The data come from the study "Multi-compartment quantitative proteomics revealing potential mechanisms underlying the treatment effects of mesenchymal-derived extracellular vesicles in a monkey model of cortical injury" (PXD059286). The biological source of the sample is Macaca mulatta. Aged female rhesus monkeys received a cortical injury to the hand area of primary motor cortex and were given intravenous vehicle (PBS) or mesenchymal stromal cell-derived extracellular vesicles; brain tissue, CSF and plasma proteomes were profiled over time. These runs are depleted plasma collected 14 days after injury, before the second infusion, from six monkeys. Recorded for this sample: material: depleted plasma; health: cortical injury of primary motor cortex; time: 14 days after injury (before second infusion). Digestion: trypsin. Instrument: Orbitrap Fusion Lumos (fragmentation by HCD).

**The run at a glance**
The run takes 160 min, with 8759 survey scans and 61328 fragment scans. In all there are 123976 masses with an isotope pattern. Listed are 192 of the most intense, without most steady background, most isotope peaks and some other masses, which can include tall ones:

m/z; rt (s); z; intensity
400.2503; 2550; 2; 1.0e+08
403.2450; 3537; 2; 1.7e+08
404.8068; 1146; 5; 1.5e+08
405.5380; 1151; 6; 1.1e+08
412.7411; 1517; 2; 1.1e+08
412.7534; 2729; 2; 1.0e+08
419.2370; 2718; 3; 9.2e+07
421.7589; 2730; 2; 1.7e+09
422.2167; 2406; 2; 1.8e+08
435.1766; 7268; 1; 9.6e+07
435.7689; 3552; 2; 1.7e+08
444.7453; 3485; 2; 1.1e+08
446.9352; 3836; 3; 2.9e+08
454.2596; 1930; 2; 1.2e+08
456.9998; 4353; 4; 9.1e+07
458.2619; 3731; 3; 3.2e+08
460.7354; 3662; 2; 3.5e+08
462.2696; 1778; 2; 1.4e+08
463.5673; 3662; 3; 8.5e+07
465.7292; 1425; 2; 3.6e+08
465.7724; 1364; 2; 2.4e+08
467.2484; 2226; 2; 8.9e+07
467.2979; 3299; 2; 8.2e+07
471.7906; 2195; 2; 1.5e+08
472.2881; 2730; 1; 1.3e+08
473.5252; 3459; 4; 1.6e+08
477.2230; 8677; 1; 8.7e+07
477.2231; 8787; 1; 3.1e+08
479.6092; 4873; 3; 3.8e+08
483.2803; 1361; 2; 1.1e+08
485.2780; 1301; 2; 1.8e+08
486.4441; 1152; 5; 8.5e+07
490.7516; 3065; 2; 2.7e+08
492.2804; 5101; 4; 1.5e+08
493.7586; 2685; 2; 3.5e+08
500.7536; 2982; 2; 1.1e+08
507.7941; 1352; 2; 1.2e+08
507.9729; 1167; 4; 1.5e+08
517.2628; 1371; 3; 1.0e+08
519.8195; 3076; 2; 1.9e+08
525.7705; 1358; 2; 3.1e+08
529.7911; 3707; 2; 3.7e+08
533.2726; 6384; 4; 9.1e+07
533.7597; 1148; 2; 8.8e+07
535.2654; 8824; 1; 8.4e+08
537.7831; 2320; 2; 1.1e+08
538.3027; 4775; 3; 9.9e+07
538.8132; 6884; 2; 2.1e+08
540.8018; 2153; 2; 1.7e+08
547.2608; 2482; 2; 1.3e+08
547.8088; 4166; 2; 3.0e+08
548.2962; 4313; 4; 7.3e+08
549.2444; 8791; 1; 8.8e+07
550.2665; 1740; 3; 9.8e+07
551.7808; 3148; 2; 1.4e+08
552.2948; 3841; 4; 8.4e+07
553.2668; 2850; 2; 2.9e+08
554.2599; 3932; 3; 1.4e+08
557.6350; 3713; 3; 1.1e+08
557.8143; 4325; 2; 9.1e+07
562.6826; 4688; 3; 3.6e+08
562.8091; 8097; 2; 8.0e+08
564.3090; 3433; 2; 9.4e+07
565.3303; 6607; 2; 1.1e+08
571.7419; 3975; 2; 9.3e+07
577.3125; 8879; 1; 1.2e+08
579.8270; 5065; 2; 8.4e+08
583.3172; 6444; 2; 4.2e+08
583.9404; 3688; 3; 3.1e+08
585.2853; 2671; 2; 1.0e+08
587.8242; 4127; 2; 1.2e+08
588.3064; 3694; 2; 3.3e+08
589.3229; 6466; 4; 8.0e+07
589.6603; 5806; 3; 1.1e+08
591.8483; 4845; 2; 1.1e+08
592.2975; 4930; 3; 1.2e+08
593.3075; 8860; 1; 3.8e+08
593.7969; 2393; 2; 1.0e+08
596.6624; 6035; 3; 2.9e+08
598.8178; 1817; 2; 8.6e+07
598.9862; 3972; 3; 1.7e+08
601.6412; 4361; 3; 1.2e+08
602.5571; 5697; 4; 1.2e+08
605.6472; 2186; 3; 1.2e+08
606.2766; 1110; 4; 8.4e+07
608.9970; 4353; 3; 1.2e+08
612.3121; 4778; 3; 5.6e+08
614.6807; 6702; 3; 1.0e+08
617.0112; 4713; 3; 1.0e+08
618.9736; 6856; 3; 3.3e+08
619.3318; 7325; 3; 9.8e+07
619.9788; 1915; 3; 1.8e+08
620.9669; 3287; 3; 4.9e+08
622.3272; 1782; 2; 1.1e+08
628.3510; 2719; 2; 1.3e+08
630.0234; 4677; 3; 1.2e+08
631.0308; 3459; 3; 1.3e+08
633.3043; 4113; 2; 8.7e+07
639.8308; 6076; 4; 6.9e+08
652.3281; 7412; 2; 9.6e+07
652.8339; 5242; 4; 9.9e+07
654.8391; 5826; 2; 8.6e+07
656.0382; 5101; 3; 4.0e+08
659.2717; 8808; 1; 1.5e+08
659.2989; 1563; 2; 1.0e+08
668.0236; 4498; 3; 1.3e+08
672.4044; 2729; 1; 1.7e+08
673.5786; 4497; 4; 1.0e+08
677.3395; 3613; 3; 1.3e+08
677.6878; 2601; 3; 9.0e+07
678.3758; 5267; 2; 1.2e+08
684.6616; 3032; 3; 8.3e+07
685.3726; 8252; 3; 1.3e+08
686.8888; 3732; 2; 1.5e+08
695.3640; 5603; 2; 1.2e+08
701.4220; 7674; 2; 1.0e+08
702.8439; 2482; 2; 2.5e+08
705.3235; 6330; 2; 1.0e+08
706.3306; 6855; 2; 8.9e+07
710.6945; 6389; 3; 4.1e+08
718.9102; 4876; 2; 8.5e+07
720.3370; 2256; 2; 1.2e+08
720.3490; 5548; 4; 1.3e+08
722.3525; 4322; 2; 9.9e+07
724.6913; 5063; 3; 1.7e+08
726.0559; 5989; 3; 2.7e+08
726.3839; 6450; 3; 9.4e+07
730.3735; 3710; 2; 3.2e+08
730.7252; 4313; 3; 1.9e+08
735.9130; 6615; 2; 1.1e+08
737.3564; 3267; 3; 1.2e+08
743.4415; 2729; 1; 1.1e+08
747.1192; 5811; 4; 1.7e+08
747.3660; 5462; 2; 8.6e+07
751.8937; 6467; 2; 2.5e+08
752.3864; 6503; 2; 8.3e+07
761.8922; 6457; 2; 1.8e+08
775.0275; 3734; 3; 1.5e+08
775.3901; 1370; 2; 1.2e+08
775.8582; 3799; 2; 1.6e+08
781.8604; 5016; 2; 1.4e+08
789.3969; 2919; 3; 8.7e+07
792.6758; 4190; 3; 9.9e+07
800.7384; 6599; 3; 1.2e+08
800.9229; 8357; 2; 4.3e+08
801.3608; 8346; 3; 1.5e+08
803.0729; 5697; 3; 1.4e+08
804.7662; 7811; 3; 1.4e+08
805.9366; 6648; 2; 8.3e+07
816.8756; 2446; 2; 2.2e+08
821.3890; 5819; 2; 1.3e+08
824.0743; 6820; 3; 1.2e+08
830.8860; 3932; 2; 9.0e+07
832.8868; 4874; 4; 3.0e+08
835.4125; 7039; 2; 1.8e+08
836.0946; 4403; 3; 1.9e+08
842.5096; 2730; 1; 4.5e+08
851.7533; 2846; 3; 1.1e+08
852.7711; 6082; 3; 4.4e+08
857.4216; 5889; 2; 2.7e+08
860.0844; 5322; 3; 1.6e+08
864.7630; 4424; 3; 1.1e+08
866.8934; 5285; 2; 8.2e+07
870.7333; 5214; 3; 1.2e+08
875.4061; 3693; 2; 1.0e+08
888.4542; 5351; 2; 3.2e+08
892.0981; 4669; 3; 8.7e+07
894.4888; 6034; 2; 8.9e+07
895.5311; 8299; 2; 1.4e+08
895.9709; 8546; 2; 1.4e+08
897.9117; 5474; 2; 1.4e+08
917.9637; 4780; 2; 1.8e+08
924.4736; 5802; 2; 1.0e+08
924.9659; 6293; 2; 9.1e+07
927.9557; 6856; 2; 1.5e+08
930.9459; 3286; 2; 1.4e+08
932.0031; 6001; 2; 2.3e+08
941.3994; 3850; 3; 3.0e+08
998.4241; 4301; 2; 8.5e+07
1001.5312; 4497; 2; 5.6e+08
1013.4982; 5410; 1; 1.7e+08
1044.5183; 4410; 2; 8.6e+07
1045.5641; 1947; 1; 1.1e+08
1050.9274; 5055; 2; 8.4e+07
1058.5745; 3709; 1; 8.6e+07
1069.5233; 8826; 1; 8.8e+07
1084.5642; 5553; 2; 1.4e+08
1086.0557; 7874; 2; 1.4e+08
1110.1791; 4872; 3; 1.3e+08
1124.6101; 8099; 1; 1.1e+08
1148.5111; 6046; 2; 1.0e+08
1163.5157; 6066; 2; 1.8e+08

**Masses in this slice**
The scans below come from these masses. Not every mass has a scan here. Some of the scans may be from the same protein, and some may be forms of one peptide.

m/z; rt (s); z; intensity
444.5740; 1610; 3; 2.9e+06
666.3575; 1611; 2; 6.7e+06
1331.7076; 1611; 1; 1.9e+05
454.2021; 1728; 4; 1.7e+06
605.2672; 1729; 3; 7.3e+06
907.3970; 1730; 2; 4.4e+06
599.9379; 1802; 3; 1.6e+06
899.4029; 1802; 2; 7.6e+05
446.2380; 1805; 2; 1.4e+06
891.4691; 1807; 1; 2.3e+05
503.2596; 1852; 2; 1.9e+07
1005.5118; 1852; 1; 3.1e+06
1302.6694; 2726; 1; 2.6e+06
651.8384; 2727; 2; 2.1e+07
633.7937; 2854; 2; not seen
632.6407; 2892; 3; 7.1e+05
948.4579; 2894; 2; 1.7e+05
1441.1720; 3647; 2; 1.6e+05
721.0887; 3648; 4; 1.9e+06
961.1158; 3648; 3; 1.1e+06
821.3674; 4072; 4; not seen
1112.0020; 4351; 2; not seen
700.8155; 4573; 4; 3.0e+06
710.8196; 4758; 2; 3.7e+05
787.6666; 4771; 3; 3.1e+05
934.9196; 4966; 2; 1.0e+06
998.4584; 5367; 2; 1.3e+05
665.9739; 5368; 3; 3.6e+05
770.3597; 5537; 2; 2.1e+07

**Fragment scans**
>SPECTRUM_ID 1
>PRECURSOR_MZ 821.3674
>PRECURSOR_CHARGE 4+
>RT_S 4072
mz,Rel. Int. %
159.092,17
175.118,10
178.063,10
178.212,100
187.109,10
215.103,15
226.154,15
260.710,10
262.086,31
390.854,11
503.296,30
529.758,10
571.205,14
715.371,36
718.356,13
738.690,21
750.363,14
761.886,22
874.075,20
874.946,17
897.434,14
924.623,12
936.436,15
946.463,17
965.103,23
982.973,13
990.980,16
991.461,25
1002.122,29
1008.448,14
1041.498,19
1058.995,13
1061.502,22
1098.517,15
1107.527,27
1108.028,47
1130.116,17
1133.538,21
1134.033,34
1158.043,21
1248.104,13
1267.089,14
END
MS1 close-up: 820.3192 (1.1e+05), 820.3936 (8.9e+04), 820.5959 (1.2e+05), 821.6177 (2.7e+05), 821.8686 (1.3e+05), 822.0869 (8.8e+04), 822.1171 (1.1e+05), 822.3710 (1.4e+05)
Ranked matches:
- TC[Carbamidomethyl]QSWSSMTPHWHQRTTEYYPDGGLTR (confidence 0.90)
Fragment annotation:
m/z 175.12: y1
m/z 503.30: y5
m/z 715.37: y7
m/z 1041.50: y9
m/z 897.43: y15^2
m/z 1059.00: y17^2
m/z 1107.53: y18^2
m/z 738.69: y18^3
m/z 1158.04: y19^2
m/z 1267.09: y21^2
m/z 874.08: y22^3
m/z 965.10: y24^3
m/z 262.09: b2
m/z 1098.52: y18-18^2
m/z 159.09: imm. W
m/z 1108.03: y18^2 isotope

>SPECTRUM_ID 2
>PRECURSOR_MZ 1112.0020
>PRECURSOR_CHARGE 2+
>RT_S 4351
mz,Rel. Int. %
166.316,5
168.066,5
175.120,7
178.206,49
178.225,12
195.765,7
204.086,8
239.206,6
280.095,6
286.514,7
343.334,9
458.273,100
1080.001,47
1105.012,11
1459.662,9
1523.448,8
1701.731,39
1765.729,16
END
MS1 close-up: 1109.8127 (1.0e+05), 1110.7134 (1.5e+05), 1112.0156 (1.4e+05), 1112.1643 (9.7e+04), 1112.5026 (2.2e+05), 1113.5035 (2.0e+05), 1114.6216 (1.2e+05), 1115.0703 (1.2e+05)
Ranked matches:
- NPDAEIRPWC[Carbamidomethyl]YTM[Oxidation]DPSVR (confidence 0.60)
Fragment annotation:
m/z 175.12: y1
m/z 458.27: y4
m/z 1765.73: b14
m/z 1701.73: b14-64
m/z 1080.00: p-64^2

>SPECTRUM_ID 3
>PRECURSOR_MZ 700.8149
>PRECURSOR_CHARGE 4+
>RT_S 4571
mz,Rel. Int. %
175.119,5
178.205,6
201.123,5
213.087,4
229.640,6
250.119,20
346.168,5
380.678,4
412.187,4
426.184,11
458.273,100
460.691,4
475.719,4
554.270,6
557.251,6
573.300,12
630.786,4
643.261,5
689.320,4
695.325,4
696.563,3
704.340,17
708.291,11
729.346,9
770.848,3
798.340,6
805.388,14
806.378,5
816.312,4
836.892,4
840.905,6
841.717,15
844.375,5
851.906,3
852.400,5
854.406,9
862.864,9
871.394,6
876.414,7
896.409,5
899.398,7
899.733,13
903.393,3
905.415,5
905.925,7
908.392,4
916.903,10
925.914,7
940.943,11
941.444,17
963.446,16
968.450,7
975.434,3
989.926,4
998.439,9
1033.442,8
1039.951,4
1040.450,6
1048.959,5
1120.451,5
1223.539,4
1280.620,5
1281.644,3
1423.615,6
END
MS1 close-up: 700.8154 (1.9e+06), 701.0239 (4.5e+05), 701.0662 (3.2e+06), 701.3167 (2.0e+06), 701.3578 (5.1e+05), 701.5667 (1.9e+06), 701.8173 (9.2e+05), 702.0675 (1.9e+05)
Ranked matches:
- NYC[Carbamidomethyl]RNPDAEIRPWC[Carbamidomethyl]YTMDPSVR (confidence 0.99)
Fragment annotation:
m/z 175.12: y1
m/z 458.27: y4
m/z 229.64: y4^2
m/z 573.30: y5
m/z 704.34: y6
m/z 805.39: y7
m/z 968.45: y8
m/z 840.91: y13^2
m/z 940.94: y15^2
m/z 841.72: y20^3
m/z 708.29: b5
m/z 460.69: b7^2
m/z 1120.45: b9
m/z 695.33: b11^2
m/z 836.89: b13^2
m/z 916.90: b14^2
m/z 998.44: b15^2
m/z 1048.96: b16^2
m/z 908.39: b14-17^2
m/z 989.93: b15-17^2
m/z 1039.95: b16-18^2
m/z 1040.45: b16-17^2
m/z 250.12: a2
m/z 696.56: p-17^4
m/z 213.09: PD internal
m/z 941.44: y15^2 isotope

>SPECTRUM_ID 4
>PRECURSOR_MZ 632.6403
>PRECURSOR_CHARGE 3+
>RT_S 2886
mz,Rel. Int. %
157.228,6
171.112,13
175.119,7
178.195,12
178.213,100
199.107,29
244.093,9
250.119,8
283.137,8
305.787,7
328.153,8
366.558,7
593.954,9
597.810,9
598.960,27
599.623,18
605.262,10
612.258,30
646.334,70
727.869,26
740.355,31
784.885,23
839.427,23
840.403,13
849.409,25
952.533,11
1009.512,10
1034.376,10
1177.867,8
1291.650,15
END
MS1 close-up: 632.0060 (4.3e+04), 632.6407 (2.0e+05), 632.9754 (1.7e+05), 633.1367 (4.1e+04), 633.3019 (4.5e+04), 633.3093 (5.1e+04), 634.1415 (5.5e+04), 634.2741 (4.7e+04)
Ranked matches:
- TPENYPNAGLVKNYC[Carbamidomethyl]R (confidence 0.99)
Fragment annotation:
m/z 175.12: y1
m/z 612.26: y4
m/z 740.36: y5
m/z 839.43: y6
m/z 1009.51: y8
m/z 597.81: y10^2
m/z 1291.65: y11
m/z 646.33: y11^2
m/z 727.87: y12^2
m/z 784.89: y13^2
m/z 849.41: y14^2
m/z 598.96: y15^3
m/z 199.11: b2
m/z 328.15: b3
m/z 605.26: b5
m/z 840.40: y14-18^2
m/z 171.11: a2
m/z 244.09: EN internal

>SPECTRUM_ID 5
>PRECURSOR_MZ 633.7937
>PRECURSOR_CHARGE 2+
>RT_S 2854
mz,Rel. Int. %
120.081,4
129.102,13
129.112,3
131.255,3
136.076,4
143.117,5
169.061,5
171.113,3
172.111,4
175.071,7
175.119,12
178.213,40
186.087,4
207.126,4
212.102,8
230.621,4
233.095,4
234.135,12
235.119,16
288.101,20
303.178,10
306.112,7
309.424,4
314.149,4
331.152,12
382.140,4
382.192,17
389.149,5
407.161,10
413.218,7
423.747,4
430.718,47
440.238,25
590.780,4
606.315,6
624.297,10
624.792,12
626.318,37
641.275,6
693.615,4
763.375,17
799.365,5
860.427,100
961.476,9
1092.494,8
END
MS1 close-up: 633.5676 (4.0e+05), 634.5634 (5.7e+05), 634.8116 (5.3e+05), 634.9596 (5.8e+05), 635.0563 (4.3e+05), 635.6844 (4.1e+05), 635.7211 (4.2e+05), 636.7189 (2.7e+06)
Ranked matches:
- SSMTPHWHQR (confidence 0.99)
Fragment annotation:
m/z 175.12: y1
m/z 303.18: y2
m/z 440.24: y3
m/z 626.32: y4
m/z 763.38: y5
m/z 382.19: y5^2
m/z 860.43: y6
m/z 430.72: y6^2
m/z 961.48: y7
m/z 175.07: b2
m/z 306.11: b3
m/z 407.16: b4
m/z 641.28: b6
m/z 288.10: b3-18
m/z 389.15: b4-18
m/z 624.79: p-18^2
m/z 207.13: PH-28 internal
m/z 233.10: MT internal
m/z 235.12: PH internal
m/z 129.11: imm. R

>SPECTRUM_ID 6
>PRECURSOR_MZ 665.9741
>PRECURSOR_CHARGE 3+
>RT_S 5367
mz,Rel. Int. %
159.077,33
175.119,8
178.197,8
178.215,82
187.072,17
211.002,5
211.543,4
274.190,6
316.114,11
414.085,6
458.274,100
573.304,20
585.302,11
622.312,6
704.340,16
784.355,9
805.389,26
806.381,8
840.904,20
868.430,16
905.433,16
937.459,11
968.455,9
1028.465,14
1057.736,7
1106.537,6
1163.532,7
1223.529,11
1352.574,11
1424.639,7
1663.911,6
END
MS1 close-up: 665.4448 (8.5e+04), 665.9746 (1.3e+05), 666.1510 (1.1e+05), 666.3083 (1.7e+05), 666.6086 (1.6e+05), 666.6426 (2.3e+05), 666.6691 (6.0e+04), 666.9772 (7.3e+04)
Relative to scan 3, the neutral mass is about 804.33 Da lighter. The peaks in common include scan 3's y1, y4, y5, y6, y7, y8 and y13^2. Moved by the same mass: scan 3's b9 to 316.11 (b3 here).
Ranked matches:
- DAEIRPWC[Carbamidomethyl]YTMDPSVR (confidence 0.99)
Fragment annotation:
m/z 175.12: y1
m/z 274.19: y2
m/z 458.27: y4
m/z 573.30: y5
m/z 704.34: y6
m/z 805.39: y7
m/z 968.46: y8
m/z 784.36: y12^2
m/z 840.90: y13^2
m/z 905.43: y14^2
m/z 187.07: b2
m/z 316.11: b3
m/z 585.30: b5
m/z 868.43: b7
m/z 1028.47: b8
m/z 159.08: a2

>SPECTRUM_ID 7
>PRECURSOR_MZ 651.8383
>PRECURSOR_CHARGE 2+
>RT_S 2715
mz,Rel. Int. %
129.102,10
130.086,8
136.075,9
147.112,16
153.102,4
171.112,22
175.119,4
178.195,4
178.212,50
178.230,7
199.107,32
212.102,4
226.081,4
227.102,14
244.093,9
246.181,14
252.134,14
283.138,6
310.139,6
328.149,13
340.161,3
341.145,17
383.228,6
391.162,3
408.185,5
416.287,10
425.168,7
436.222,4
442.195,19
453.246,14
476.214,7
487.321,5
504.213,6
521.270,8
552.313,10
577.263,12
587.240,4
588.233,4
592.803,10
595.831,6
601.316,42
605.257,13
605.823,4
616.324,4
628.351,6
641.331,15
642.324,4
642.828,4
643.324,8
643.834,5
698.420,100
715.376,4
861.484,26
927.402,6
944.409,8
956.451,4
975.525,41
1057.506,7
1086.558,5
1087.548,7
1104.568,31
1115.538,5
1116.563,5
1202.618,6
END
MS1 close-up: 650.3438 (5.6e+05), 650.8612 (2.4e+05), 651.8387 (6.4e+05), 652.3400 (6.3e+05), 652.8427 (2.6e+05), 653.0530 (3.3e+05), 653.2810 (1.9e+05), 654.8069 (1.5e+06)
Relative to scan 4, this peptide measures about 593.24 Da lighter. Shared peaks include that scan's b2, b3 and b5. Shifted by that mass: scan 4's y5 to 147.11 (y1 here), y11 to 698.42 (y7 here).
Ranked matches:
- TPENYPNAGLVK (confidence 0.99)
Fragment annotation:
m/z 147.11: y1
m/z 246.18: y2
m/z 416.29: y4
m/z 487.32: y5
m/z 698.42: y7
m/z 861.48: y8
m/z 975.53: y9
m/z 1104.57: y10
m/z 601.32: y11^2
m/z 199.11: b2
m/z 328.15: b3
m/z 442.20: b4
m/z 605.26: b5
m/z 944.41: b9
m/z 1057.51: b10
m/z 129.10: y1-18
m/z 130.09: y1-17
m/z 1086.56: y10-18
m/z 1087.55: y10-17
m/z 592.80: y11-17^2
m/z 310.14: b3-18
m/z 425.17: b4-17
m/z 587.24: b5-18
m/z 588.23: b5-17
m/z 171.11: a2
m/z 577.26: a5
m/z 642.83: p-18^2
m/z 643.32: p-17^2
m/z 212.10: PN internal
m/z 226.08: EN-18 internal
m/z 227.10: PE internal
m/z 244.09: EN internal
m/z 283.14: PNA internal
m/z 340.16: PNAG internal
m/z 341.15: PEN internal
m/z 453.25: PNAGL internal
m/z 552.31: PNAGLV internal
m/z 136.08: imm. Y

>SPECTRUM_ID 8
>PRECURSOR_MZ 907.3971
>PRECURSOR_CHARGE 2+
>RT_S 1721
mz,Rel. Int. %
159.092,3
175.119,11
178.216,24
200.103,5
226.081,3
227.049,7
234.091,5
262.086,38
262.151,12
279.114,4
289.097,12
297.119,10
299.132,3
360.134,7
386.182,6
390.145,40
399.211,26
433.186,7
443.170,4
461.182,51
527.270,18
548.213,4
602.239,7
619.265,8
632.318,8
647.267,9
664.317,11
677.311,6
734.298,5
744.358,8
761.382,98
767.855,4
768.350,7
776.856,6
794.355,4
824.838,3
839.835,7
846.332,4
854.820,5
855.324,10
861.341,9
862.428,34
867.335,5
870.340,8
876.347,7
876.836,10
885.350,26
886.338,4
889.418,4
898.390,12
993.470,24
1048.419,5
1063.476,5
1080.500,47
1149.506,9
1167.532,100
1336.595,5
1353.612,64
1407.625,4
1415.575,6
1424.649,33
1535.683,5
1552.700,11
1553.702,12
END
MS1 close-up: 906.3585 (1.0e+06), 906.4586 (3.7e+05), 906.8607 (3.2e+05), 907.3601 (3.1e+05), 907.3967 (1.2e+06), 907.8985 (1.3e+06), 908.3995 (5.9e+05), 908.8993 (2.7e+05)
Ranked matches:
- TC[Carbamidomethyl]QAWSSMTPHQHSR (confidence 0.99)
Fragment annotation:
m/z 175.12: y1
m/z 262.15: y2
m/z 399.21: y3
m/z 527.27: y4
m/z 761.38: y6
m/z 862.43: y7
m/z 993.47: y8
m/z 1080.50: y9
m/z 1167.53: y10
m/z 1353.61: y11
m/z 677.31: y11^2
m/z 1424.65: y12
m/z 1552.70: y13
m/z 776.86: y13^2
m/z 262.09: b2
m/z 390.15: b3
m/z 461.18: b4
m/z 647.27: b5
m/z 734.30: b6
m/z 1415.58: b12
m/z 744.36: y6-17
m/z 1063.48: y9-17
m/z 1336.60: y11-17
m/z 1407.63: y12-17
m/z 1535.68: y13-17
m/z 767.86: y13-18^2
m/z 768.35: y13-17^2
m/z 443.17: b4-18
m/z 234.09: a2
m/z 433.19: a4
m/z 619.27: a5
m/z 898.39: p-18^2
m/z 200.10: QA internal
m/z 289.10: C[Carbamidomethyl]Q internal
m/z 360.13: C[Carbamidomethyl]QA internal
m/z 386.18: QAW internal
m/z 159.09: imm. W
m/z 1553.70: y13 isotope

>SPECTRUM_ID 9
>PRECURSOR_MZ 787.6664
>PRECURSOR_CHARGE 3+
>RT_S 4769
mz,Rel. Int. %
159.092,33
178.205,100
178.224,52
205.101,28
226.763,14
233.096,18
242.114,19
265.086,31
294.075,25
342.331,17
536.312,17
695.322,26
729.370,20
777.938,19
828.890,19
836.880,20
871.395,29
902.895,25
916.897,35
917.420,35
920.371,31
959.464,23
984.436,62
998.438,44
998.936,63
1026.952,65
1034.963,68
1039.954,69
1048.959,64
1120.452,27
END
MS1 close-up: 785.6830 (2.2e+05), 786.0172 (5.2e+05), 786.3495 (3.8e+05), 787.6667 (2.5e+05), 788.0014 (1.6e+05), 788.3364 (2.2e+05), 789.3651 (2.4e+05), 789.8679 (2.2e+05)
Relative to scan 3, this peptide measures about 439.25 Da lighter. The peaks in common include scan 3's b9, b11^2, b13^2, b14^2, b15^2 and b16^2. Shifted by that mass: that scan's y6 to 265.09 (y2 here).
Ranked matches:
- NYC[Carbamidomethyl]RNPDAEIRPWC[Carbamidomethyl]YTMD (confidence 0.90)
Fragment annotation:
m/z 265.09: y2
m/z 920.37: b7
m/z 1120.45: b9
m/z 695.32: b11^2
m/z 836.88: b13^2
m/z 916.90: b14^2
m/z 998.44: b15^2
m/z 1048.96: b16^2
m/z 1039.95: b16-18^2
m/z 159.09: imm. W
m/z 998.94: b15^2 isotope

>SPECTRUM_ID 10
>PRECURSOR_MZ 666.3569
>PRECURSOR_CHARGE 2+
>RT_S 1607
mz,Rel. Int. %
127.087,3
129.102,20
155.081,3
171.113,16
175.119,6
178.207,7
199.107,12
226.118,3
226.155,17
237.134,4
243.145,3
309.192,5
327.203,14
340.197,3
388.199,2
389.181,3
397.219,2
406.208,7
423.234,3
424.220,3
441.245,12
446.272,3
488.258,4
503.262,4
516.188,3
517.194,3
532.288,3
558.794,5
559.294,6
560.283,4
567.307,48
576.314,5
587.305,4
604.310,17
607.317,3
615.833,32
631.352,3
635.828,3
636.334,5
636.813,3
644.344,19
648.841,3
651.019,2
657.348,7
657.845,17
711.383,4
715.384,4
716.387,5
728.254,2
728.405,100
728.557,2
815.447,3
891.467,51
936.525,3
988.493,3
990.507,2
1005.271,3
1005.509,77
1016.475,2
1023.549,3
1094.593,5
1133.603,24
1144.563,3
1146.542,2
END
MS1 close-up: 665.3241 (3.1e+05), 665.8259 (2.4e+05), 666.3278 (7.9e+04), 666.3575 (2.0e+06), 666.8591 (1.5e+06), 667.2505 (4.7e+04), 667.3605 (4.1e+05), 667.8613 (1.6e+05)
Ranked matches:
- TPKNYPNAGLTR (confidence 0.99)
Fragment annotation:
m/z 175.12: y1
m/z 446.27: y4
m/z 631.35: y6
m/z 728.41: y7
m/z 891.47: y8
m/z 1005.51: y9
m/z 503.26: y9^2
m/z 1133.60: y10
m/z 567.31: y10^2
m/z 615.83: y11^2
m/z 199.11: b2
m/z 327.20: b3
m/z 441.25: b4
m/z 604.31: b5
m/z 711.38: y7-17
m/z 988.49: y9-17
m/z 558.79: y10-17^2
m/z 607.32: y11-17^2
m/z 309.19: b3-18
m/z 423.23: b4-18
m/z 424.22: b4-17
m/z 171.11: a2
m/z 576.31: a5
m/z 657.35: p-18^2
m/z 657.85: p-17^2
m/z 226.16: PK internal
m/z 243.15: KN internal
m/z 340.20: PKN internal
m/z 406.21: KNY internal
m/z 559.29: y10-17^2 isotope

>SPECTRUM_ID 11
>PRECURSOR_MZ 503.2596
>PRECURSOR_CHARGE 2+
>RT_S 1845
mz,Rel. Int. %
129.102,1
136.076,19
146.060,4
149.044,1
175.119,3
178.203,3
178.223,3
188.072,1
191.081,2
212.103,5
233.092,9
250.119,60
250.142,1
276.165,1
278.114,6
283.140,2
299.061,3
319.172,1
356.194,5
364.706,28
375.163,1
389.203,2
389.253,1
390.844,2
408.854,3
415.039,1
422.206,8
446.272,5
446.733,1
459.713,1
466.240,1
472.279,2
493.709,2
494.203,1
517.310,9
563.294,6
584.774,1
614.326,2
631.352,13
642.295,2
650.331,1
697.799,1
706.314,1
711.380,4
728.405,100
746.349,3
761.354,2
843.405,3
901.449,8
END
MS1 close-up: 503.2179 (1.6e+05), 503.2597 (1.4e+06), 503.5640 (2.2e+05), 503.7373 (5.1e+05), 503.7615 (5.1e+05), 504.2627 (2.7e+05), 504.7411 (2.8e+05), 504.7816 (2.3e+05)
Against scan 10, this peptide measures about 326.19 Da lighter. Recurring here: that scan's y1, y4, y6 and y7. Moved by the same mass: that scan's b5 to 278.11 (b2 here).
Ranked matches:
- NYPNAGLTR (confidence 0.99)
Fragment annotation:
m/z 175.12: y1
m/z 276.17: y2
m/z 389.25: y3
m/z 446.27: y4
m/z 517.31: y5
m/z 631.35: y6
m/z 728.41: y7
m/z 364.71: y7^2
m/z 278.11: b2
m/z 375.16: b3
m/z 614.33: y6-17
m/z 711.38: y7-17
m/z 356.19: y7-17^2
m/z 250.12: a2
m/z 212.10: PN internal
m/z 283.14: PNA internal
m/z 136.08: imm. Y

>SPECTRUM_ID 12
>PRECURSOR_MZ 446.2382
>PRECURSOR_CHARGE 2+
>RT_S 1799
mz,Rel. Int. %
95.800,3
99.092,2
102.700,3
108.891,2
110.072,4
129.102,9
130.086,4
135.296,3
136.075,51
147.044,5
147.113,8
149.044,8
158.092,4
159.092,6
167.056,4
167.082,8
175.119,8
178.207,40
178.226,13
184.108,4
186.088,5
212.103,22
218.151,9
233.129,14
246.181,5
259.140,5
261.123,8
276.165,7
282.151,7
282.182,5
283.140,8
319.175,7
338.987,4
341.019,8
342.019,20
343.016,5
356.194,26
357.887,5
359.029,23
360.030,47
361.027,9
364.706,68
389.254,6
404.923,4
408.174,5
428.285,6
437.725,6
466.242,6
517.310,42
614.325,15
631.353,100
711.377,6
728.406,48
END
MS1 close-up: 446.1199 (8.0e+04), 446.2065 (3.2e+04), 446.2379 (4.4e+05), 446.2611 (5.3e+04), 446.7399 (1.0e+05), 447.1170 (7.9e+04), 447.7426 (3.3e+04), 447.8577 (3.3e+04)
Compared with scan 11, this peptide measures about 114.04 Da lighter. The peaks in common include that scan's y1, y2, y3, y5, y6, y7 and y7^2. Moved by the same mass: scan 11's b3 to 261.12 (b2 here).
Ranked matches:
- YPNAGLTR (confidence 0.99)
Fragment annotation:
m/z 175.12: y1
m/z 276.17: y2
m/z 389.25: y3
m/z 517.31: y5
m/z 631.35: y6
m/z 728.41: y7
m/z 364.71: y7^2
m/z 261.12: b2
m/z 158.09: y1-17
m/z 259.14: y2-17
m/z 614.33: y6-17
m/z 711.38: y7-17
m/z 356.19: y7-17^2
m/z 233.13: a2
m/z 437.73: p-17^2
m/z 184.11: PN-28 internal
m/z 186.09: NA internal
m/z 212.10: PN internal
m/z 283.14: PNA internal
m/z 136.08: imm. Y

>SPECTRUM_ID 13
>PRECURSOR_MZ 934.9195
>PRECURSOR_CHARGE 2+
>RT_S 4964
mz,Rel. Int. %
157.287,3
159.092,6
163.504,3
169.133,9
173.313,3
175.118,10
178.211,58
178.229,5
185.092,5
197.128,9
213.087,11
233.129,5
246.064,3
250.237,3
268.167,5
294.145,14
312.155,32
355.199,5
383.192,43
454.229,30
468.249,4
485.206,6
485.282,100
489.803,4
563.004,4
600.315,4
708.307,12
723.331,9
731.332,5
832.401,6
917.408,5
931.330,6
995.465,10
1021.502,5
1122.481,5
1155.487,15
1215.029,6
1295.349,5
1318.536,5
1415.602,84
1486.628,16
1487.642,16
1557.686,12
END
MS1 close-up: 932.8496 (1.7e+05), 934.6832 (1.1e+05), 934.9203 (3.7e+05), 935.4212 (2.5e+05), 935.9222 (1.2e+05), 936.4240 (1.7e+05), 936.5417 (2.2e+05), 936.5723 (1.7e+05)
Ranked matches:
- DPVAAPYC[Carbamidomethyl]YTMDPNVR (confidence 0.99)
Fragment annotation:
m/z 175.12: y1
m/z 485.28: y4
m/z 600.32: y5
m/z 832.40: y7
m/z 995.47: y8
m/z 1155.49: y9
m/z 1318.54: y10
m/z 1415.60: y11
m/z 708.31: y11^2
m/z 1486.63: y12
m/z 1557.69: y13
m/z 213.09: b2
m/z 312.16: b3
m/z 383.19: b4
m/z 454.23: b5
m/z 468.25: y4-17
m/z 294.15: b3-18
m/z 185.09: a2
m/z 355.20: a4
m/z 169.13: PV-28 internal
m/z 197.13: PV internal
m/z 268.17: PVA internal
m/z 1487.64: y12 isotope

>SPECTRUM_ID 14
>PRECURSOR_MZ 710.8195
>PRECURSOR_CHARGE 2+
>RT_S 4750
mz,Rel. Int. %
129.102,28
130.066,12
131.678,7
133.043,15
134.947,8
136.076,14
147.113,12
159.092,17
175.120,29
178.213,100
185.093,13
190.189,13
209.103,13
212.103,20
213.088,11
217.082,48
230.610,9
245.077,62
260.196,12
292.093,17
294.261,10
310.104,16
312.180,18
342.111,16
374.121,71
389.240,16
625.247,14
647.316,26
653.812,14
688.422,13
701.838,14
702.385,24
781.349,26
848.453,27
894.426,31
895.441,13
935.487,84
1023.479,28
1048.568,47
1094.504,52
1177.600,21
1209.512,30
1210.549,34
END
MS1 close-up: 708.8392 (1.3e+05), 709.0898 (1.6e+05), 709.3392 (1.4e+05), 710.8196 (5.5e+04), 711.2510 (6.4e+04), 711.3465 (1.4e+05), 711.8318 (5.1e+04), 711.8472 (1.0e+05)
Ranked matches:
- NPDAEIRPWC[Carbamidomethyl]Y (confidence 0.99)
Fragment annotation:
m/z 342.11: y2
m/z 625.25: y4
m/z 781.35: y5
m/z 894.43: y6
m/z 1023.48: y7
m/z 1094.50: y8
m/z 1209.51: y9
m/z 212.10: b2
m/z 310.10: b3-17
m/z 133.04: imm. C(cam)
m/z 136.08: imm. Y
m/z 159.09: imm. W

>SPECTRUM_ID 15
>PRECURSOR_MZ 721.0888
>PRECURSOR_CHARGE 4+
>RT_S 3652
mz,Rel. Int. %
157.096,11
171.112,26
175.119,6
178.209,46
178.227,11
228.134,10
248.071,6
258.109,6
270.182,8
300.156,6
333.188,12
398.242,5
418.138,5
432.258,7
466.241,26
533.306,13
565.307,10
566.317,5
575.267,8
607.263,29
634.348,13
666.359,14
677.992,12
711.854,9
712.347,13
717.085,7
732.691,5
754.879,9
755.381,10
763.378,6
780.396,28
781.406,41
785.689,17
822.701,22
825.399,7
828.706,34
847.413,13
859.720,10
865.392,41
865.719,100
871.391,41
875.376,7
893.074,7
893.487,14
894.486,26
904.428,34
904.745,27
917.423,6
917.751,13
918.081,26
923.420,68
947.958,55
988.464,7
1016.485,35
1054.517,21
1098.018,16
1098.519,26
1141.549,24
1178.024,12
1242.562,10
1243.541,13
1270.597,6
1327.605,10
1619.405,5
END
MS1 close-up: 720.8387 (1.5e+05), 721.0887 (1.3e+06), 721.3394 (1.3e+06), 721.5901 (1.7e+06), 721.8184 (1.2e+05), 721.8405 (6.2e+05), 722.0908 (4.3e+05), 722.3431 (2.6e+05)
Ranked matches:
- LGVQEC[Carbamidomethyl]YHSNGQSYRGTYFTTVTGR (confidence 0.99)
Fragment annotation:
m/z 175.12: y1
m/z 333.19: y3
m/z 432.26: y4
m/z 533.31: y5
m/z 634.35: y6
m/z 754.88: y13^2
m/z 847.41: y15^2
m/z 947.96: y17^2
m/z 1016.49: y18^2
m/z 677.99: y18^3
m/z 1098.02: y19^2
m/z 1178.02: y20^2
m/z 785.69: y20^3
m/z 1242.56: y21^2
m/z 828.71: y21^3
m/z 871.39: y22^3
m/z 923.42: y24^3
m/z 171.11: b2
m/z 270.18: b3
m/z 398.24: b4
m/z 157.10: GV internal
m/z 228.13: VQ internal
m/z 258.11: QE internal
m/z 418.14: QEC[Carbamidomethyl] internal
m/z 755.38: y13^2 isotope
m/z 1098.52: y19^2 isotope

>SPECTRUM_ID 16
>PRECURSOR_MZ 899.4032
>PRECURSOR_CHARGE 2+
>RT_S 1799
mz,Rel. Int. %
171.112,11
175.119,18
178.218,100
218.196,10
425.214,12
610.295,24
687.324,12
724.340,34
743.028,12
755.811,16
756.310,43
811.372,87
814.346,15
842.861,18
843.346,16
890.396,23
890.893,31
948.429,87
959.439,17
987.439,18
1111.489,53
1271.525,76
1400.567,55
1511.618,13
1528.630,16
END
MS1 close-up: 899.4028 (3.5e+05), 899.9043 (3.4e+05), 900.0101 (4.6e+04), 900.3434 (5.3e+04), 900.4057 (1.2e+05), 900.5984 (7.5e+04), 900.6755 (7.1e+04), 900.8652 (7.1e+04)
Ranked matches:
- LGVQEC[Carbamidomethyl]YHSNGQSYR (confidence 0.99)
Fragment annotation:
m/z 175.12: y1
m/z 425.21: y3
m/z 610.30: y5
m/z 724.34: y6
m/z 811.37: y7
m/z 948.43: y8
m/z 1111.49: y9
m/z 1271.53: y10
m/z 1400.57: y11
m/z 1528.63: y12
m/z 814.35: y13^2
m/z 842.86: y14^2
m/z 171.11: b2
m/z 687.32: b6
m/z 987.44: b8
m/z 1511.62: y12-17
m/z 755.81: y12-18^2
m/z 756.31: y12-17^2
m/z 959.44: a8
m/z 890.40: p-18^2
m/z 890.89: p-17^2

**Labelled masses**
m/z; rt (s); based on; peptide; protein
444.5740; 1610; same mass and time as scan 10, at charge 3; TPKNYPNAGLTR; LPA
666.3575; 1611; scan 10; TPKNYPNAGLTR; LPA
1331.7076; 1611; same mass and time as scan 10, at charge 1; TPKNYPNAGLTR; LPA
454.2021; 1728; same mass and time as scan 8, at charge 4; TC[Carbamidomethyl]QAWSSMTPHQHSR; LPA
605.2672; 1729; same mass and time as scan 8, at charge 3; TC[Carbamidomethyl]QAWSSMTPHQHSR; LPA
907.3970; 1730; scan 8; TC[Carbamidomethyl]QAWSSMTPHQHSR; LPA
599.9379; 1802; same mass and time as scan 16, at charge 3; LGVQEC[Carbamidomethyl]YHSNGQSYR; LPA
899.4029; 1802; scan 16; LGVQEC[Carbamidomethyl]YHSNGQSYR; LPA
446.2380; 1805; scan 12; YPNAGLTR; LPA
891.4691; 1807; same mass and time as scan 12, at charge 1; YPNAGLTR; LPA
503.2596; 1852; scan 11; NYPNAGLTR; LPA
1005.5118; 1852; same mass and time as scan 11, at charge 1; NYPNAGLTR; LPA
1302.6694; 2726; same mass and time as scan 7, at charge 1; TPENYPNAGLVK; LPA
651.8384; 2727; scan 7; TPENYPNAGLVK; LPA
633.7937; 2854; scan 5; SSMTPHWHQR; LPA
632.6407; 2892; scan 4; TPENYPNAGLVKNYC[Carbamidomethyl]R; LPA
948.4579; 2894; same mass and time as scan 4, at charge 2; TPENYPNAGLVKNYC[Carbamidomethyl]R; LPA
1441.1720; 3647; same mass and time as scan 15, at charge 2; LGVQEC[Carbamidomethyl]YHSNGQSYRGTYFTTVTGR; LPA
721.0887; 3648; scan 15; LGVQEC[Carbamidomethyl]YHSNGQSYRGTYFTTVTGR; LPA
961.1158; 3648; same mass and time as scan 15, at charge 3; LGVQEC[Carbamidomethyl]YHSNGQSYRGTYFTTVTGR; LPA
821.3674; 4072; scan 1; TC[Carbamidomethyl]QSWSSMTPHWHQRTTEYYPDGGLTR; LPA
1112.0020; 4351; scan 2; NPDAEIRPWC[Carbamidomethyl]YTM[Oxidation]DPSVR (uncertain); LPA, if the peptide is right
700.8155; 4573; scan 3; NYC[Carbamidomethyl]RNPDAEIRPWC[Carbamidomethyl]YTMDPSVR; LPA
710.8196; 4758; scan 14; NPDAEIRPWC[Carbamidomethyl]Y; LPA
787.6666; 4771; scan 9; NYC[Carbamidomethyl]RNPDAEIRPWC[Carbamidomethyl]YTMD; LPA
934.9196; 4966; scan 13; DPVAAPYC[Carbamidomethyl]YTMDPNVR; LPA
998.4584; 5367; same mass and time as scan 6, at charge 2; DAEIRPWC[Carbamidomethyl]YTMDPSVR; LPA
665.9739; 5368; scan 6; DAEIRPWC[Carbamidomethyl]YTMDPSVR; LPA
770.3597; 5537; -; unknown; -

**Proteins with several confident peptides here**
- Scans 1, 3, 4, 5, 6, 7, 8, 9, 10, 11, 12, 13, 14, 15 and 16: 15 peptides of Apolipoprotein(a) (LPA, P14417). These scans cover residues 103-118, 387-411, 427-442, 526-574 and 640-666 of its 1420 residues. Scan 2 may belong here too.